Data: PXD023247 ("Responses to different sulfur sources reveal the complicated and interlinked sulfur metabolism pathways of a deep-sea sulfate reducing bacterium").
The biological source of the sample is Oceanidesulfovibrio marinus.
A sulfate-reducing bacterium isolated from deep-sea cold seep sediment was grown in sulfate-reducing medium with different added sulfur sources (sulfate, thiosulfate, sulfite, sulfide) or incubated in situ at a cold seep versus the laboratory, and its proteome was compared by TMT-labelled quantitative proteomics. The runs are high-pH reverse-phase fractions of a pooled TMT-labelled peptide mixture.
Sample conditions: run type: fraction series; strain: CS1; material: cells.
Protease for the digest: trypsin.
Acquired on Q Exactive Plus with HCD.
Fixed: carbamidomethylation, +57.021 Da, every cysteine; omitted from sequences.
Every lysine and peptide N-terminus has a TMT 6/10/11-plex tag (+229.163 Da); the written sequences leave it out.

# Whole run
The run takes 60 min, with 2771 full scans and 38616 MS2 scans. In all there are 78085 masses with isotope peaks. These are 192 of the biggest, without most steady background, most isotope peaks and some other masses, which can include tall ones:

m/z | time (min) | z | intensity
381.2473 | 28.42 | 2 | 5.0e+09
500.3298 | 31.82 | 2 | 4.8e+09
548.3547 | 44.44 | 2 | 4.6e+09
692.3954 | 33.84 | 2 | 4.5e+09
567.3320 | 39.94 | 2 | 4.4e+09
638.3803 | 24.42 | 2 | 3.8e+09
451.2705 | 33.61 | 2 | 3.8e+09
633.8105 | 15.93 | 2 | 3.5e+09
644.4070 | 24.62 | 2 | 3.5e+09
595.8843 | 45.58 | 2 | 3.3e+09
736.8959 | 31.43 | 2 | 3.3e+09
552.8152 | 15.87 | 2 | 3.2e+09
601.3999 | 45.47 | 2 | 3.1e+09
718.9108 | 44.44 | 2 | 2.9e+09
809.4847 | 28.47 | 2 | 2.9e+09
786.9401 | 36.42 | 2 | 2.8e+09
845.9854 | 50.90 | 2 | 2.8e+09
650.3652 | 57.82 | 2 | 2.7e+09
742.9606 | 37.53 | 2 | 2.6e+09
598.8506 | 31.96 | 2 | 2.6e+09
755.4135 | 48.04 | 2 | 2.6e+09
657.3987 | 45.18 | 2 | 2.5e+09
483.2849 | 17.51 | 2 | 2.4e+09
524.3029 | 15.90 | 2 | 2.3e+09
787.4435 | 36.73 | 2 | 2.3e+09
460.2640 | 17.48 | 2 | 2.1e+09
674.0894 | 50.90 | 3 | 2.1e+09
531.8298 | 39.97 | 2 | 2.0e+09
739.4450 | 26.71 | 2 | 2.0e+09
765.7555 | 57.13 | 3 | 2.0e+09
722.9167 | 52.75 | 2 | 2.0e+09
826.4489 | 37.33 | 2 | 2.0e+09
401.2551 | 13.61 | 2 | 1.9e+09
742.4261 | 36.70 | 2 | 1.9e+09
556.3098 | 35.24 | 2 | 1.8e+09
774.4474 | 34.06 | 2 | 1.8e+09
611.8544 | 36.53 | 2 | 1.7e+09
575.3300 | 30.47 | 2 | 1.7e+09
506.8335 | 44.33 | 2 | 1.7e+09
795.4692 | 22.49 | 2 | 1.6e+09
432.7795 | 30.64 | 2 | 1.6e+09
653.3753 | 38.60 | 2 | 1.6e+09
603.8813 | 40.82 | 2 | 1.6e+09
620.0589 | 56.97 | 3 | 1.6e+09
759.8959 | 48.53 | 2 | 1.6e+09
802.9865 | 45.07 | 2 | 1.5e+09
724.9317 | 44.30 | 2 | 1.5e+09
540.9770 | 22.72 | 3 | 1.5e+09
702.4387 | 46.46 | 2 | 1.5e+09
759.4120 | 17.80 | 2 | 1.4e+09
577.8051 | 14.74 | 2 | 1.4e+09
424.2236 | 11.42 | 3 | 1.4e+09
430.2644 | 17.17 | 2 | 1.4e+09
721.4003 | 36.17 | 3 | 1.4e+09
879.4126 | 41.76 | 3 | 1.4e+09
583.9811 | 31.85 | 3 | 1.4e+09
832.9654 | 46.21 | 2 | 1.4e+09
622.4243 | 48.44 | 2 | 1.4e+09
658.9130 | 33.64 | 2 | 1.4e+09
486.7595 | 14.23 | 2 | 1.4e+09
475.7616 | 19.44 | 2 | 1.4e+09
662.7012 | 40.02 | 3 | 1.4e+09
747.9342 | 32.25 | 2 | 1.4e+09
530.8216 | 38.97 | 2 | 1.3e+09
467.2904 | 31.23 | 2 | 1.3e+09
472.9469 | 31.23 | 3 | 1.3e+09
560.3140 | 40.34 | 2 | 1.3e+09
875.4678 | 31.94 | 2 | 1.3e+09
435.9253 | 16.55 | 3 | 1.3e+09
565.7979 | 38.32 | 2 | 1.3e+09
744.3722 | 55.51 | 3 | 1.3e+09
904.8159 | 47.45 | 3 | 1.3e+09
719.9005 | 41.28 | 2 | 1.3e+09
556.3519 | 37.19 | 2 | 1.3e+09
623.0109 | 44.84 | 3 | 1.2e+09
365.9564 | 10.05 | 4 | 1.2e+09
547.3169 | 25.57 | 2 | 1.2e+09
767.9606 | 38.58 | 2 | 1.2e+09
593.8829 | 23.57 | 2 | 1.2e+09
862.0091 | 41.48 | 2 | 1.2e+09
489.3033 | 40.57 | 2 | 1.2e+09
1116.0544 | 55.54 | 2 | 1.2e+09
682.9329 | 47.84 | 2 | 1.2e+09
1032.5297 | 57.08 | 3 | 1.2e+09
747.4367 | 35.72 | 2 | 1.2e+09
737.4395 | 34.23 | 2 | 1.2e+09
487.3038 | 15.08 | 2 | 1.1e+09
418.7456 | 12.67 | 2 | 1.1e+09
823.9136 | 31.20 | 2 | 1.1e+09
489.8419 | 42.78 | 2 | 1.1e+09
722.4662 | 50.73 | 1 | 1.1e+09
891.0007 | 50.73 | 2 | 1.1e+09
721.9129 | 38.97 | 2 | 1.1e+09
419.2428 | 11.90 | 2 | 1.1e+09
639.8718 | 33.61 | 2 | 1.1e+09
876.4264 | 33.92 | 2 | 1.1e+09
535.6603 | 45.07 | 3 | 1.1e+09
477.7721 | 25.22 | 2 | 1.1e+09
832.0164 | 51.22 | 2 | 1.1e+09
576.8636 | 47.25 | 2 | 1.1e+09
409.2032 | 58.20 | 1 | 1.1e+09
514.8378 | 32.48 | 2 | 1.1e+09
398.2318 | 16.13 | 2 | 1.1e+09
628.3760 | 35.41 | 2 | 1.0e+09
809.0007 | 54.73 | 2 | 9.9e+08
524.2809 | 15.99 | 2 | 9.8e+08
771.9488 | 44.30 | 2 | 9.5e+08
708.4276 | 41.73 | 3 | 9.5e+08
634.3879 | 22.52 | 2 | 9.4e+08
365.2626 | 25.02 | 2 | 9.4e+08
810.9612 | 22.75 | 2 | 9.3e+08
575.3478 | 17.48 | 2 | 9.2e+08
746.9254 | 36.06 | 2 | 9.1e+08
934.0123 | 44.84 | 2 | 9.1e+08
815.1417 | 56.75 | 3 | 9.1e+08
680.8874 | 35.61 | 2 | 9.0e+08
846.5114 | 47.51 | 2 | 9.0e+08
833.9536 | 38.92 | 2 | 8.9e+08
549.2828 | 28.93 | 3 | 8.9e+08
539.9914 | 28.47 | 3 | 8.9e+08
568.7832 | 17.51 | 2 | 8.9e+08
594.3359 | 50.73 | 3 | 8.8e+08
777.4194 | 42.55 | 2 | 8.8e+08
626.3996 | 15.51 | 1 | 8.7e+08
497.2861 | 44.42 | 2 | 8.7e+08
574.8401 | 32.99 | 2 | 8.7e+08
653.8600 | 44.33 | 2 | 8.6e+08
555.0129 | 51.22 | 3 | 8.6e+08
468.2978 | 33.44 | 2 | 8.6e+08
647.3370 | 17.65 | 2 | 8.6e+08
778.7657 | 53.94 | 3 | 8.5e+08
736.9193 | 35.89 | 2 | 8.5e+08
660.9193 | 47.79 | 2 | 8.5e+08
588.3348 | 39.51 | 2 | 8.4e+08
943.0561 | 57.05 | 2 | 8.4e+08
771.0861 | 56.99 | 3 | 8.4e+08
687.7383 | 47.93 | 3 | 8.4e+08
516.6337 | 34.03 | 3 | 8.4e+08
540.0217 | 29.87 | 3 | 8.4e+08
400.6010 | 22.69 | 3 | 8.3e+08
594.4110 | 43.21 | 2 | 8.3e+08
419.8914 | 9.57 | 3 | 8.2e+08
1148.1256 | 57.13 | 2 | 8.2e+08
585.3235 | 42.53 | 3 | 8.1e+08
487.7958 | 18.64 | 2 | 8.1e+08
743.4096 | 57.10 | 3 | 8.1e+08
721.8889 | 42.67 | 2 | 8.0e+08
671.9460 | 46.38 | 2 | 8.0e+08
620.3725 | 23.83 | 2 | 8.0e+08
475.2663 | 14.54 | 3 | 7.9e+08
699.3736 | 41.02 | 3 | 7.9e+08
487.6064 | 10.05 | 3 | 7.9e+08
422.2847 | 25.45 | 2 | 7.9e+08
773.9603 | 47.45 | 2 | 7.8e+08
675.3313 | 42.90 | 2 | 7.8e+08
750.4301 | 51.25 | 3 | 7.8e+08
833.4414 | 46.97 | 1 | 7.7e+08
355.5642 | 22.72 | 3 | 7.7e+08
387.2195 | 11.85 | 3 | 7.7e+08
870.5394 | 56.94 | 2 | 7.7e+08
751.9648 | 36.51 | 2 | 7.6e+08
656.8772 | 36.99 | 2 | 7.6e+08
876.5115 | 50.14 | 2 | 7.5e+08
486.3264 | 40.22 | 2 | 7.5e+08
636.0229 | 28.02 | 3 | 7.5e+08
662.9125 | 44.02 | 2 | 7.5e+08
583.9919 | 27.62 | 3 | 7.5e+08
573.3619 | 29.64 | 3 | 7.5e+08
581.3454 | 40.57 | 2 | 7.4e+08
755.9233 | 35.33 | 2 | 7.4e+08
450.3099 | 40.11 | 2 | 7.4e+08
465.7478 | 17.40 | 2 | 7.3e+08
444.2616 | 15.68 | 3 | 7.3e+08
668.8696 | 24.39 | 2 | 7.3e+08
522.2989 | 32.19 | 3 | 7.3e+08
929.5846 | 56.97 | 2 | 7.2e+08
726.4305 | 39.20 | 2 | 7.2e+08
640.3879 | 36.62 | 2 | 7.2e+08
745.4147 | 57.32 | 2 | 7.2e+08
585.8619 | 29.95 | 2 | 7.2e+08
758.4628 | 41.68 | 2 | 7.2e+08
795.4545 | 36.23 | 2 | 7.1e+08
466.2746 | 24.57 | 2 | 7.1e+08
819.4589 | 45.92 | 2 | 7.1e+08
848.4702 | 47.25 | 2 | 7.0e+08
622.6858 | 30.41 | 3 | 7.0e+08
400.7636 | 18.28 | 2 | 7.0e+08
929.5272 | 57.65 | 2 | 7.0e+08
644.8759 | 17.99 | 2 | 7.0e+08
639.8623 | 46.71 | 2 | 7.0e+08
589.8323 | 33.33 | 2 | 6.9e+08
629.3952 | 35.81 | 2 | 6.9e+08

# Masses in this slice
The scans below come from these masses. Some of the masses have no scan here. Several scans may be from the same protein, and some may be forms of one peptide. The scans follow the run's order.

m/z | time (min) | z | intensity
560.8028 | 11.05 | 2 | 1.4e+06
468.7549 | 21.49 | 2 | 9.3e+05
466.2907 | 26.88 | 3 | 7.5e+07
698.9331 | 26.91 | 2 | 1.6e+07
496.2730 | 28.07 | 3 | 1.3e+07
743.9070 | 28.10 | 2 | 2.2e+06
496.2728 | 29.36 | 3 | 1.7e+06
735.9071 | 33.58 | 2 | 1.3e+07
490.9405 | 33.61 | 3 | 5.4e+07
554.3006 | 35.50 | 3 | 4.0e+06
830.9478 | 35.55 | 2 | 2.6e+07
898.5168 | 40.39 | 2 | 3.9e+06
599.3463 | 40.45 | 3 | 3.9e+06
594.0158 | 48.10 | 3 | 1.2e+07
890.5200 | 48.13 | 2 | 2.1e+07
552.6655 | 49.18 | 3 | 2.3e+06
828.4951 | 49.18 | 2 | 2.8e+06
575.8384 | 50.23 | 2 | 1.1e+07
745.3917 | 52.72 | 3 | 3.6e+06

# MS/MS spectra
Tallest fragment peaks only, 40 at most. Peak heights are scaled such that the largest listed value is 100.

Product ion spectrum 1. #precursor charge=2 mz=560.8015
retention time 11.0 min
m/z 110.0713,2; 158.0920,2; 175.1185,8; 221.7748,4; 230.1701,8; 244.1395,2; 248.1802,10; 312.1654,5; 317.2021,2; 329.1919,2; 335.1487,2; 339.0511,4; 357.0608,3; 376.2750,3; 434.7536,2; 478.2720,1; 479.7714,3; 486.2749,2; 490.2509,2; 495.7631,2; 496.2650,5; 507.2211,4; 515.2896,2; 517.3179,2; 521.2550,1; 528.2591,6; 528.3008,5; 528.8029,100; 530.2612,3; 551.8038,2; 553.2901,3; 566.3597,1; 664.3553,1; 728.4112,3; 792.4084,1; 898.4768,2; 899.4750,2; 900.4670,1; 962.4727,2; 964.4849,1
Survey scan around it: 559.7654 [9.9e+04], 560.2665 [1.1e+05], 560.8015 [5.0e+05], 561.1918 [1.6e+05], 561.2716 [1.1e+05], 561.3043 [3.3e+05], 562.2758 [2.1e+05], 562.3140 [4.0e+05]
Match: SLSM(+15.99)QPGR 90%
Protein: Heme exporter protein C (E8L03_05705, A0ABX6NCZ5)
Peak annotations:
- 175.1185: y1+ +R
- 329.1919: y3+ +PG
- 317.2021: b1+ +S
- 517.3179: b3+ +LS
- 664.3553: b4+ +M(+15.99)
- 792.4084: b5+ +Q
- 158.0920: y1-NH3+
- 312.1654: y3-NH3+
- 728.4112: b5-CH4SO+
- 528.8029: parent-CH4SO++
- 551.8038: parent-H2O++
- 230.1701: intact tag

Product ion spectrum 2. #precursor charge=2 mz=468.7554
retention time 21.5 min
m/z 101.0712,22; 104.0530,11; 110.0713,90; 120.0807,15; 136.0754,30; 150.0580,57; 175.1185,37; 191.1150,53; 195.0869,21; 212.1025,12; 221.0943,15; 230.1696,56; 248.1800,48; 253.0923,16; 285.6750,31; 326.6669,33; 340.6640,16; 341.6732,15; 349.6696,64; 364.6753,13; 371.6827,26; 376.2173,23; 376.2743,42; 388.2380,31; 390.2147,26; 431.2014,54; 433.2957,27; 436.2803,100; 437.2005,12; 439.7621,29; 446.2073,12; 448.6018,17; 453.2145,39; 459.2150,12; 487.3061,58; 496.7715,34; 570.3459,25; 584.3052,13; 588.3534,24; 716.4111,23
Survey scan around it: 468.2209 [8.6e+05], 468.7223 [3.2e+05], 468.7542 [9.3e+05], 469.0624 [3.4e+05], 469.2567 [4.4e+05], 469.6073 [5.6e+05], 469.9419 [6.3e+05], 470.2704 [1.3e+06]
Match: SAVTQAM 95%
Protein: Amino acid ABC transporter ATP-binding protein (DQK91_12570, A0A6P1ZG54)
Peak annotations:
- 150.0580: y1+ +M
- 221.0943: y2+ +A
- 388.2380: b2+ +SA
- 487.3061: b3+ +V
- 588.3534: b4+ +T
- 716.4111: b5+ +Q
- 570.3459: b4-H2O+
- 101.0712: Q immonium
- 104.0530: M immonium
- 230.1696: intact tag

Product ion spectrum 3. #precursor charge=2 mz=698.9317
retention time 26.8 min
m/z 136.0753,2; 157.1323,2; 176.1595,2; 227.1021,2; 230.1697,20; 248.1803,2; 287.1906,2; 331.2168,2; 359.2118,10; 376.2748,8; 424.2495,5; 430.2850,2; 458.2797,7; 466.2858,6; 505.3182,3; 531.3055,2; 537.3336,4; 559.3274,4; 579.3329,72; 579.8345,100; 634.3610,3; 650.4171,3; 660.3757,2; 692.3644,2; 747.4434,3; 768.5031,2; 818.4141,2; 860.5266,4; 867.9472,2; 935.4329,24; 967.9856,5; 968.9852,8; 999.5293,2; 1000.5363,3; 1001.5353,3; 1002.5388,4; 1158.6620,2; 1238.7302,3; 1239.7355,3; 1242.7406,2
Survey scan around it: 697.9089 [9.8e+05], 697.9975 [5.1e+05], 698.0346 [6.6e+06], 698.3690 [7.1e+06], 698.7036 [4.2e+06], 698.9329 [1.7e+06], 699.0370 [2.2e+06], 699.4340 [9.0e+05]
Match: GHILLEEK 90%
Protein: Amino acid ABC transporter ATP-binding protein (DQK91_12570, A0A6P1ZG54)
Peak annotations:
- 376.2748: y1+ +K
- 505.3182: y2+ +E
- 634.3610: y3+ +E
- 747.4434: y4+ +L
- 860.5266: y5+ +L
- 287.1906: b1+ +G
- 424.2495: b2+ +H
- 537.3336: b3+ +I
- 650.4171: b4+ +L
- 230.1697: intact tag

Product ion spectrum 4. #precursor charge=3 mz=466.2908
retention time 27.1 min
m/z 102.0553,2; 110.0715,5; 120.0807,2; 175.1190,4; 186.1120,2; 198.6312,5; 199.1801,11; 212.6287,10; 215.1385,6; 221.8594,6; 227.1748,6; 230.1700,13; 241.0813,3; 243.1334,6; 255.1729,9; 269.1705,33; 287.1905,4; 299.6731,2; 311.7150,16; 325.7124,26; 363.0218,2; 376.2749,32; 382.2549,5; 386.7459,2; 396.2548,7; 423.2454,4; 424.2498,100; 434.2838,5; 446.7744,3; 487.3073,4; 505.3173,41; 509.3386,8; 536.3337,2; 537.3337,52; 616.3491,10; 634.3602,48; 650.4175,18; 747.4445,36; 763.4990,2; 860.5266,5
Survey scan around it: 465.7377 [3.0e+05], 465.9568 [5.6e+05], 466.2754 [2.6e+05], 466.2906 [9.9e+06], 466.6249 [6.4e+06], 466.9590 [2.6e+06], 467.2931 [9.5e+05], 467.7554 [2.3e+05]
Same neutral mass as scan 3, in a different charge state and at about the same time. Recurring here: that scan's b2+, b3+, b4+, y1+, y2+, y3+, y4+ and y5+.
Match: GHILLEEK 99%
Protein: Amino acid ABC transporter ATP-binding protein (DQK91_12570, A0A6P1ZG54)
Peak annotations:
- 376.2749: y1+ +K
- 505.3173: y2+ +E
- 634.3602: y3+ +E
- 747.4445: y4+ +L
- 860.5266: y5+ +L
- 487.3073: y6++ +I
- 287.1905: b1+ +G
- 424.2498: b2+ +H
- 212.6287: b2++
- 537.3337: b3+ +I
- 269.1705: b3++
- 650.4175: b4+ +L
- 325.7124: b4++
- 763.4990: b5+ +L
- 382.2549: b5++
- 446.7744: b6++ +E
- 616.3491: y3-H2O+
- 396.2548: a2+
- 509.3386: a3+
- 199.1801: internal IL-CO
- 215.1385: internal LE-CO
- 227.1748: internal IL
- 243.1334: internal LE
- 102.0553: E immonium
- 110.0715: H immonium
- 230.1700: intact tag

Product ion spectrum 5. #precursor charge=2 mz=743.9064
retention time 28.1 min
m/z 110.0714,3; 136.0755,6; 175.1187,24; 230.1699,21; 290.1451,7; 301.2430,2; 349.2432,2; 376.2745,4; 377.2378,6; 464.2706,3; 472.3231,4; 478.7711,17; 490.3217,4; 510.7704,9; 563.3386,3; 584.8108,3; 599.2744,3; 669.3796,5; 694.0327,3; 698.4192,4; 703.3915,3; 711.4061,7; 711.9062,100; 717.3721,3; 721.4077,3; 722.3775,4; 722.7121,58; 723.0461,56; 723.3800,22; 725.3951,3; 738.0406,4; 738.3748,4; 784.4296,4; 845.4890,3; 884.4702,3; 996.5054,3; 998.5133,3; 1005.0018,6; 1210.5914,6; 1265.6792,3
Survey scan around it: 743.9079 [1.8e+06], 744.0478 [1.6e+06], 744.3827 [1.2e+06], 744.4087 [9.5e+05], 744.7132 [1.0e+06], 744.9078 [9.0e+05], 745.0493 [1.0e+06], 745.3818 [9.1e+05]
Match: M(+15.99)QHFPEIIAR 90%
Protein: DNA-binding protein (E8L03_11890, A0ABX6NHQ1)
Peak annotations:
- 175.1187: y1+ +R
- 472.3231: y4+ +IIA
- 698.4192: y6+ +PE
- 845.4890: y7+ +F
- 725.3951: b4-CH4SO+
- 711.9062: parent-CH4SO++
- 110.0714: H immonium
- 230.1699: intact tag

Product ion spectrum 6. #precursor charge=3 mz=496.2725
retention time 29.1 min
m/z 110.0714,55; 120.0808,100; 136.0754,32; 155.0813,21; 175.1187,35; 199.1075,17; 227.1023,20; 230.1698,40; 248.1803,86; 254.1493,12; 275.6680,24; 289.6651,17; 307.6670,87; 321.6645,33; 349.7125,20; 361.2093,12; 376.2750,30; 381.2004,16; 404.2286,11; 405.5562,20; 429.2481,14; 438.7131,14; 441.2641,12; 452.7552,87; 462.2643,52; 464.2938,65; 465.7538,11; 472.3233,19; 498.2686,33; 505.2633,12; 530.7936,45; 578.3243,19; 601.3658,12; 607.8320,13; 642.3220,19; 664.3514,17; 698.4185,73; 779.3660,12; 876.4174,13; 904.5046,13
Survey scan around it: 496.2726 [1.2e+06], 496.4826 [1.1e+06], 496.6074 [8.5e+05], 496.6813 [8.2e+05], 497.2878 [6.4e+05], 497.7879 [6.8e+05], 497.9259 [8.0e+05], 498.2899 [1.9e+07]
The same neutral mass as scan 5, in a different charge state. Shared peaks include that scan's y1+, y4+ and y6+.
Match: M(+15.99)QHFPEIIAR 99%
Protein: DNA-binding protein (E8L03_11890, A0ABX6NHQ1)
Peak annotations:
- 175.1187: y1+ +R
- 472.3233: y4+ +IIA
- 601.3658: y5+ +E
- 698.4185: y6+ +P
- 349.7125: y6++
- 505.2633: b2+ +M(+15.99)Q
- 642.3220: b3+ +H
- 321.6645: b3++
- 441.2641: b2-CH4SO+
- 578.3243: b3-CH4SO+
- 110.0714: H immonium
- 120.0808: F immonium
- 230.1698: intact tag

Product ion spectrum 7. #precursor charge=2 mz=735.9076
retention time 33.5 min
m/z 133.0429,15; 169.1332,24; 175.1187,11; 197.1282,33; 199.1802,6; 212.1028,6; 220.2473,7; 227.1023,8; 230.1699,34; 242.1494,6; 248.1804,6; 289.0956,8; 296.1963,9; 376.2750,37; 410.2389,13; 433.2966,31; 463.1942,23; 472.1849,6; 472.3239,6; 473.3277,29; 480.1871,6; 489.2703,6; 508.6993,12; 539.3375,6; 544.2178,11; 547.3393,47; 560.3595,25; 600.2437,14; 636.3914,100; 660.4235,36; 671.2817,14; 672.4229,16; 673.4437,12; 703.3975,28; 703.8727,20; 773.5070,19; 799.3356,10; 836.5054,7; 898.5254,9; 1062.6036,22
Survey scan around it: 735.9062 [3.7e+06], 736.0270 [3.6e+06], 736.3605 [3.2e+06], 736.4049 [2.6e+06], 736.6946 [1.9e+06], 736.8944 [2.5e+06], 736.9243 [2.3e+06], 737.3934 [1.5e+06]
Against scan 6, the neutral mass is about 16.00 Da lighter. The peaks in common include that scan's y1+ and y4+. Shifted by that mass: that scan's b2+ to 489.2703.
Match: MQHFPEIIAR 90%
Protein: DNA-binding protein (E8L03_11890, A0ABX6NHQ1)
Peak annotations:
- 175.1187: y1+ +R
- 472.3239: y4+ +IIA
- 489.2703: b2+ +MQ
- 230.1699: intact tag

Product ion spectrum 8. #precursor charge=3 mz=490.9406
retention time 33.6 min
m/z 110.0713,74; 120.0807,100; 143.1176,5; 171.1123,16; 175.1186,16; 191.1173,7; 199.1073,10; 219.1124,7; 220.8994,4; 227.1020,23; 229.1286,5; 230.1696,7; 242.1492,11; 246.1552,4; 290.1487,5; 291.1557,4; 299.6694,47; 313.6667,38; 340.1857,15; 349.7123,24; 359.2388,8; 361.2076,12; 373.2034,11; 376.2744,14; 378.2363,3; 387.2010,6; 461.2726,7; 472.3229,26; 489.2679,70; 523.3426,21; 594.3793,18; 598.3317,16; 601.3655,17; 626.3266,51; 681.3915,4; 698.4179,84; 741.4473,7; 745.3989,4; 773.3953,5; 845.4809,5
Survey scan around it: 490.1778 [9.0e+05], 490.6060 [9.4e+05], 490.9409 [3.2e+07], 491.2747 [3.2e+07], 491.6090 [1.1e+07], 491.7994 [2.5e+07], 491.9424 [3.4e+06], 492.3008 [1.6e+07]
The same neutral mass as scan 7, in a different charge state and at about the same time. Shared peaks include scan 7's b2+, y1+ and y4+.
Match: MQHFPEIIAR 99%
Protein: DNA-binding protein (E8L03_11890, A0ABX6NHQ1)
Peak annotations:
- 175.1186: y1+ +R
- 246.1552: y2+ +A
- 359.2388: y3+ +I
- 472.3229: y4+ +I
- 601.3655: y5+ +E
- 698.4179: y6+ +P
- 349.7123: y6++
- 845.4809: y7+ +F
- 361.2076: b1+ +M
- 489.2679: b2+ +Q
- 626.3266: b3+ +H
- 313.6667: b3++
- 773.3953: b4+ +F
- 387.2010: b4++
- 229.1286: y2-NH3+
- 681.3915: y6-NH3+
- 461.2726: a2+
- 598.3317: a3+
- 745.3989: a4+
- 199.1073: internal PE-CO
- 227.1020: internal PE
- 340.1857: internal PEI
- 110.0713: H immonium
- 120.0807: F immonium
- 230.1696: intact tag

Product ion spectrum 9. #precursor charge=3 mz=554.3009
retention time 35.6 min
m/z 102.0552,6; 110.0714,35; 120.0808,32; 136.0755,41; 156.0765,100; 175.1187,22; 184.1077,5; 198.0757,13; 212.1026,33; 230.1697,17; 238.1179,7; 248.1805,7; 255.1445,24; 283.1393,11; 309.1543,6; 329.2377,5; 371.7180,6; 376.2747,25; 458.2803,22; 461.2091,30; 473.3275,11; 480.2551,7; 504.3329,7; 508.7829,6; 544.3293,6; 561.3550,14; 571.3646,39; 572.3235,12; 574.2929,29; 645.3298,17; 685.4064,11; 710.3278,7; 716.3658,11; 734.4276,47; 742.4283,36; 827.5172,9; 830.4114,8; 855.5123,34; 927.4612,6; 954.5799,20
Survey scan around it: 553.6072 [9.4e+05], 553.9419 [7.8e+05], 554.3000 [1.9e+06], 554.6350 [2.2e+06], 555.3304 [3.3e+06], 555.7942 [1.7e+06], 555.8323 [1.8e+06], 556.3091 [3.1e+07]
Match: VEIYPNAALGNDR 99%
Protein: TRAP transporter substrate-binding protein (E8L03_15755, A0ABX6NI76)
Peak annotations:
- 175.1187: y1+ +R
- 461.2091: y4+ +GND
- 574.2929: y5+ +L
- 645.3298: y6+ +A
- 716.3658: y7+ +A
- 830.4114: y8+ +N
- 927.4612: y9+ +P
- 329.2377: b1+ +V
- 458.2803: b2+ +E
- 571.3646: b3+ +I
- 734.4276: b4+ +Y
- 283.1393: internal PNA
- 102.0552: E immonium
- 136.0755: Y immonium
- 230.1697: intact tag

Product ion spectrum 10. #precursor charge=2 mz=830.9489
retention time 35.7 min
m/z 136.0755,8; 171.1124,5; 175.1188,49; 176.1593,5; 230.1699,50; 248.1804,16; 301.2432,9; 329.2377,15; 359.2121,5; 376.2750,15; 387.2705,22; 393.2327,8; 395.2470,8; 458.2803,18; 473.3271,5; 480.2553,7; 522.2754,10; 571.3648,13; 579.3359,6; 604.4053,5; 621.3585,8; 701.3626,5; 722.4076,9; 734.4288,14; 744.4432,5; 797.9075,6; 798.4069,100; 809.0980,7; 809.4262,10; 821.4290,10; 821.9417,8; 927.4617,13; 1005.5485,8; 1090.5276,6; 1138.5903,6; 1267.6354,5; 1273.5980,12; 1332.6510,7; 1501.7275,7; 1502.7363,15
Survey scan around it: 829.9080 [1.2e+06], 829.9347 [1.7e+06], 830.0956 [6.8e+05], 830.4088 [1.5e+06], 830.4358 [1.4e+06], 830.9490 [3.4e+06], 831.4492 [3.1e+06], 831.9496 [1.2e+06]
Same neutral mass as scan 9, in a different charge state and at about the same time. Recurring here: that scan's b1+, b2+, b3+, b4+, y1+ and y9+.
Match: VEIYPNAALGNDR 90%
Protein: TRAP transporter substrate-binding protein (E8L03_15755, A0ABX6NI76)
Peak annotations:
- 175.1188: y1+ +R
- 927.4617: y9+
- 1090.5276: y10+ +Y
- 1332.6510: y12+ +EI
- 329.2377: b1+ +V
- 458.2803: b2+ +E
- 571.3648: b3+ +I
- 734.4288: b4+ +Y
- 301.2432: a1+
- 821.9417: parent-H2O++
- 136.0755: Y immonium
- 230.1699: intact tag

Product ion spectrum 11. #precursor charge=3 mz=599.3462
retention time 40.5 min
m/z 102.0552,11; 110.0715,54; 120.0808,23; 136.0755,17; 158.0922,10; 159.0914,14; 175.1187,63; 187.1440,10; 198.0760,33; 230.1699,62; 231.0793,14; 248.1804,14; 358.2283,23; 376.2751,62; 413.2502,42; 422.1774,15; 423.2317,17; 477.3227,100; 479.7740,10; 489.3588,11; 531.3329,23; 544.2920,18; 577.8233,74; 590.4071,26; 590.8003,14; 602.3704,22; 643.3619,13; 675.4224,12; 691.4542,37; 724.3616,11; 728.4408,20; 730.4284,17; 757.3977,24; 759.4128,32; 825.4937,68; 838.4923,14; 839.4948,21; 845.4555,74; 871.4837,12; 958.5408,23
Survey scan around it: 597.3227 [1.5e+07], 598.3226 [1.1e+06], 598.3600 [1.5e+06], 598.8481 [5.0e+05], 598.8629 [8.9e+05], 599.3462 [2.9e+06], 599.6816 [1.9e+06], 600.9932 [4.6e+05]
Match: SLTAQDLM(+15.99)TLTK 99%
Protein: Insulinase family protein (E8L03_07705, A0ABX6NDZ7)
Peak annotations:
- 376.2751: y1+ +K
- 477.3227: y2+ +T
- 590.4071: y3+ +L
- 691.4542: y4+ +T
- 838.4923: y5+ +M(+15.99)
- 531.3329: b3+ +SLT
- 602.3704: b4+ +A
- 730.4284: b5+ +Q
- 845.4555: b6+ +D
- 958.5408: b7+ +L
- 230.1699: intact tag

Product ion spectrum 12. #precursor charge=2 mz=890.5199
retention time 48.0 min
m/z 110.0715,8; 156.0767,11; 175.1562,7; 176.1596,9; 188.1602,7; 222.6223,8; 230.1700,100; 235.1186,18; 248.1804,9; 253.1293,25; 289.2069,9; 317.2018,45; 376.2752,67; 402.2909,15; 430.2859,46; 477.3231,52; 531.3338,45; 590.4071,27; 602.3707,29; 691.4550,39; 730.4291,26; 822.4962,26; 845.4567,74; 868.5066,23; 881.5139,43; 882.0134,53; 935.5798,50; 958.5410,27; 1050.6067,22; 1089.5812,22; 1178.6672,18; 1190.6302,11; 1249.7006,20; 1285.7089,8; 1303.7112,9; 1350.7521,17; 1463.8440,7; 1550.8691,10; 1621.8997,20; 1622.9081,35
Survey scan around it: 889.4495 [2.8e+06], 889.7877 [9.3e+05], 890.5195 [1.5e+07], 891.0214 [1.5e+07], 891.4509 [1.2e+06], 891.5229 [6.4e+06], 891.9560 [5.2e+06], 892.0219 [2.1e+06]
Against scan 11, the neutral mass is about 15.99 Da lighter. Shared peaks include that scan's b4+, b5+, b6+, b7+, y1+, y2+, y3+ and y4+. Shifted by that mass: that scan's y5+ to 822.4962.
Match: SLTAQDLMTLTK 99%
Protein: Insulinase family protein (E8L03_07705, A0ABX6NDZ7)
Peak annotations:
- 376.2752: y1+ +K
- 477.3231: y2+ +T
- 590.4071: y3+ +L
- 691.4550: y4+ +T
- 822.4962: y5+ +M
- 935.5798: y6+ +L
- 1050.6067: y7+ +D
- 1178.6672: y8+ +Q
- 1249.7006: y9+ +A
- 1350.7521: y10+ +T
- 1463.8440: y11+ +L
- 317.2018: b1+ +S
- 430.2859: b2+ +L
- 531.3338: b3+ +T
- 602.3707: b4+ +A
- 730.4291: b5+ +Q
- 845.4567: b6+ +D
- 958.5410: b7+ +L
- 1089.5812: b8+ +M
- 1190.6302: b9+ +T
- 1303.7112: b10+ +L
- 1285.7089: b10-H2O+
- 289.2069: a1+
- 402.2909: a2+
- 881.5139: parent-H2O++
- 230.1700: intact tag
- 882.0134: parent-H2O++ isotope

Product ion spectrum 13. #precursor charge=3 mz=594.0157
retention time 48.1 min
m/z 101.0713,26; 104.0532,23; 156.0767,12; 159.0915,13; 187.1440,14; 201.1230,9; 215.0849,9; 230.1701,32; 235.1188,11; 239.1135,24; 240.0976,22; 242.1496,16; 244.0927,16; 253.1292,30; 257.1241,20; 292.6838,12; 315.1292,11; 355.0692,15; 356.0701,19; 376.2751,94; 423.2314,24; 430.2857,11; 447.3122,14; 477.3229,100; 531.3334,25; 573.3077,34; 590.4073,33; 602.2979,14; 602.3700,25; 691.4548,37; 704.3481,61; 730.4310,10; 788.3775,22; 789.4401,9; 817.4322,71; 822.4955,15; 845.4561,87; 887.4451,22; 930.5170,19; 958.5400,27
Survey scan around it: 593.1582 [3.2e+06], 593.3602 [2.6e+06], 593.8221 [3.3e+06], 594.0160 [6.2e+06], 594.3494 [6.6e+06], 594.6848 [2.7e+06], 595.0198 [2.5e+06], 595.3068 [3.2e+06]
The same neutral mass as scan 12, at another charge and at about the same time. The peaks in common include scan 12's b5+, b6+, b7+, y1+, y2+, y3+, y4+ and y5+.
Match: SLTAQDLMTLTK 99%
Protein: Insulinase family protein (E8L03_07705, A0ABX6NDZ7)
Peak annotations:
- 376.2751: y1+ +K
- 477.3229: y2+ +T
- 590.4073: y3+ +L
- 691.4548: y4+ +T
- 822.4955: y5+ +M
- 430.2857: b2+ +SL
- 531.3334: b3+ +T
- 602.3700: b4+ +A
- 730.4310: b5+ +Q
- 845.4561: b6+ +D
- 958.5400: b7+ +L
- 244.0927: internal QD
- 315.1292: internal AQD
- 101.0713: Q immonium
- 104.0532: M immonium
- 230.1701: intact tag

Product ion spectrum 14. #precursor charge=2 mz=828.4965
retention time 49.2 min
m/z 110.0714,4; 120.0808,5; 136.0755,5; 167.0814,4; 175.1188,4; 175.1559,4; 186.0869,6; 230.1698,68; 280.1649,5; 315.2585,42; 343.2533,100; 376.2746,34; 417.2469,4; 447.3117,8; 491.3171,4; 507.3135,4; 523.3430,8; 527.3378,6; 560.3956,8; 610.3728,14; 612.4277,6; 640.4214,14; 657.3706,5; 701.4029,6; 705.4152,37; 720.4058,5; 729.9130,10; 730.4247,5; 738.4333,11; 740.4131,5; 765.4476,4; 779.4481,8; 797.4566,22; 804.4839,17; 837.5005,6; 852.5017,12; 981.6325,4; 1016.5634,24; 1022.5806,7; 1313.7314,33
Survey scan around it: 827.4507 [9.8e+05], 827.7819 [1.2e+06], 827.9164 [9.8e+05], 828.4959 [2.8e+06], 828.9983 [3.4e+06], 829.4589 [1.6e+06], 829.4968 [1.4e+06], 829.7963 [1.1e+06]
Match: IPSLPDVPTMK 99%
Protein: Tripartite tricarboxylate transporter substrate binding protein (DQK91_02360, A0A6P1ZLY0)
Peak annotations:
- 376.2746: y1+ +K
- 507.3135: y2+ +M
- 705.4152: y4+ +PT
- 804.4839: y5+ +V
- 1016.5634: y7+ +PD
- 1313.7314: y10+ +PSL
- 657.3706: y10++
- 343.2533: b1+ +I
- 527.3378: b3+ +PS
- 640.4214: b4+ +L
- 852.5017: b6+ +PD
- 315.2585: a1+
- 612.4277: a4+
- 230.1698: intact tag

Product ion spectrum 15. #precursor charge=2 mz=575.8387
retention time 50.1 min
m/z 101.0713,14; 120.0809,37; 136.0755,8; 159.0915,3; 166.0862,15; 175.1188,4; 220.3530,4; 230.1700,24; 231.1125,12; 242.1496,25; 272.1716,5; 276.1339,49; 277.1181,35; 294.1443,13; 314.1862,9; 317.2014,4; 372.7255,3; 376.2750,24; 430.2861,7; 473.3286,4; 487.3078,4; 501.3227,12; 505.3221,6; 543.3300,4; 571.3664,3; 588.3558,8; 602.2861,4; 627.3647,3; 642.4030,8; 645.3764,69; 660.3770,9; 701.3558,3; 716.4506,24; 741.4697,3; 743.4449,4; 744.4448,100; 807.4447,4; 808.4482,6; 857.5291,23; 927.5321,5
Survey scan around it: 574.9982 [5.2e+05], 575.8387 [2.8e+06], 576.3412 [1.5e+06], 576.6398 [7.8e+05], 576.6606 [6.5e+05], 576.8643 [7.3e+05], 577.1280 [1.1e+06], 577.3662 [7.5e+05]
Match: SLASGVIQF 99%
Protein: Tripartite tricarboxylate transporter substrate binding protein (DQK91_02360, A0A6P1ZLY0)
Peak annotations:
- 166.0862: y1+ +F
- 294.1443: y2+ +Q
- 317.2014: b1+ +S
- 430.2861: b2+ +L
- 501.3227: b3+ +A
- 588.3558: b4+ +S
- 645.3764: b5+ +G
- 744.4448: b6+ +V
- 857.5291: b7+ +I
- 276.1339: y2-H2O+
- 277.1181: y2-NH3+
- 627.3647: b5-H2O+
- 473.3286: a3+
- 716.4506: a6+
- 242.1496: internal IQ
- 101.0713: Q immonium
- 120.0809: F immonium
- 230.1700: intact tag

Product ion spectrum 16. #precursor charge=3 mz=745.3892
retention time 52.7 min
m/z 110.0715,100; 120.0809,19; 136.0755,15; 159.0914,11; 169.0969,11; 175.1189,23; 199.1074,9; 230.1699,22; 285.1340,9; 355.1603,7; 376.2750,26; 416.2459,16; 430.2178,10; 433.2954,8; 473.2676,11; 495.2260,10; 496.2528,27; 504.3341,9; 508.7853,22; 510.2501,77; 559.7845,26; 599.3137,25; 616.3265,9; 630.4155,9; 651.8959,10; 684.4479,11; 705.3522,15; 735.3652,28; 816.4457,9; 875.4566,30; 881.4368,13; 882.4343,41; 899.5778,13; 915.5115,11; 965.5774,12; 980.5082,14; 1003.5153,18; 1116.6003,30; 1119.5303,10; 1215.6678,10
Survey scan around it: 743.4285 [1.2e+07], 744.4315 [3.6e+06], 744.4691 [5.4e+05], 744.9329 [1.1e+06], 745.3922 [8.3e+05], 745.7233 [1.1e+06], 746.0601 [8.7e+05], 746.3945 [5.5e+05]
Match: WFGDFHVLQGISQSVER 99%
Protein: Amino acid ABC transporter ATP-binding protein (DQK91_12570, A0A6P1ZG54)
Peak annotations:
- 175.1189: y1+ +R
- 705.3522: y6+
- 875.4566: y8+ +GI
- 1003.5153: y9+ +Q
- 1116.6003: y10+ +L
- 1215.6678: y11+ +V
- 416.2459: b1+ +W
- 735.3652: b4+ +FGD
- 882.4343: b5+ +F
- 510.2501: b6++ +H
- 559.7845: b7++ +V
- 616.3265: b8++ +L
- 285.1340: internal FH
- 110.0715: H immonium
- 120.0809: F immonium
- 159.0914: W immonium
- 230.1699: intact tag

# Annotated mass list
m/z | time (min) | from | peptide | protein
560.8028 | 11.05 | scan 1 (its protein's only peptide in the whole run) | SLSM(+15.99)QPGR | Heme exporter protein C (A0ABX6NCZ5) (rests on one peptide)
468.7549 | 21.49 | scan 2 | SAVTQAM | Amino acid ABC transporter ATP-binding protein (A0A6P1ZG54)
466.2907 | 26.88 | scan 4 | GHILLEEK | Amino acid ABC transporter ATP-binding protein (A0A6P1ZG54)
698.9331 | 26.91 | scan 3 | GHILLEEK | Amino acid ABC transporter ATP-binding protein (A0A6P1ZG54)
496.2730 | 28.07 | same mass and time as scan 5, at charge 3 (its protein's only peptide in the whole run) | M(+15.99)QHFPEIIAR | DNA-binding protein (A0ABX6NHQ1) (rests on one peptide)
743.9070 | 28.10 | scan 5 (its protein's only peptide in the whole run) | M(+15.99)QHFPEIIAR | DNA-binding protein (A0ABX6NHQ1) (rests on one peptide)
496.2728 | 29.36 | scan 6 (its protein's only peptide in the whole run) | M(+15.99)QHFPEIIAR | DNA-binding protein (A0ABX6NHQ1) (rests on one peptide)
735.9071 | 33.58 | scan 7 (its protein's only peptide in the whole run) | MQHFPEIIAR | DNA-binding protein (A0ABX6NHQ1) (rests on one peptide)
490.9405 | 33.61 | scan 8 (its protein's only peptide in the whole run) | MQHFPEIIAR | DNA-binding protein (A0ABX6NHQ1) (rests on one peptide)
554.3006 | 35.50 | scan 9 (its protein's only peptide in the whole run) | VEIYPNAALGNDR | TRAP transporter substrate-binding protein (A0ABX6NI76) (rests on one peptide)
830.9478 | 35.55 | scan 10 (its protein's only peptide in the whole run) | VEIYPNAALGNDR | TRAP transporter substrate-binding protein (A0ABX6NI76) (rests on one peptide)
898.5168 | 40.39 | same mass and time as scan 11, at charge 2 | SLTAQDLM(+15.99)TLTK | Insulinase family protein (A0ABX6NDZ7)
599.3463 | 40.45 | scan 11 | SLTAQDLM(+15.99)TLTK | Insulinase family protein (A0ABX6NDZ7)
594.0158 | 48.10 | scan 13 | SLTAQDLMTLTK | Insulinase family protein (A0ABX6NDZ7)
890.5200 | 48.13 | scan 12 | SLTAQDLMTLTK | Insulinase family protein (A0ABX6NDZ7)
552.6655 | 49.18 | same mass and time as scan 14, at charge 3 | IPSLPDVPTMK | Tripartite tricarboxylate transporter substrate binding protein (A0A6P1ZLY0)
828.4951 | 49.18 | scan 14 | IPSLPDVPTMK | Tripartite tricarboxylate transporter substrate binding protein (A0A6P1ZLY0)
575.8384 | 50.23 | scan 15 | SLASGVIQF | Tripartite tricarboxylate transporter substrate binding protein (A0A6P1ZLY0)
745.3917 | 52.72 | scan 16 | WFGDFHVLQGISQSVER | Amino acid ABC transporter ATP-binding protein (A0A6P1ZG54)

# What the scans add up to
- Scans 2, 3, 4 and 16: 3 peptides of Amino acid ABC transporter ATP-binding protein (DQK91_12570, A0A6P1ZG54). These scans cover residues 12-28, 58-65 and 114-120 of its 242 residues.
- Scans 14 and 15: 2 peptides of Tripartite tricarboxylate transporter substrate binding protein (DQK91_02360, A0A6P1ZLY0). These scans cover residues 190-198 and 222-232 of its 314 residues.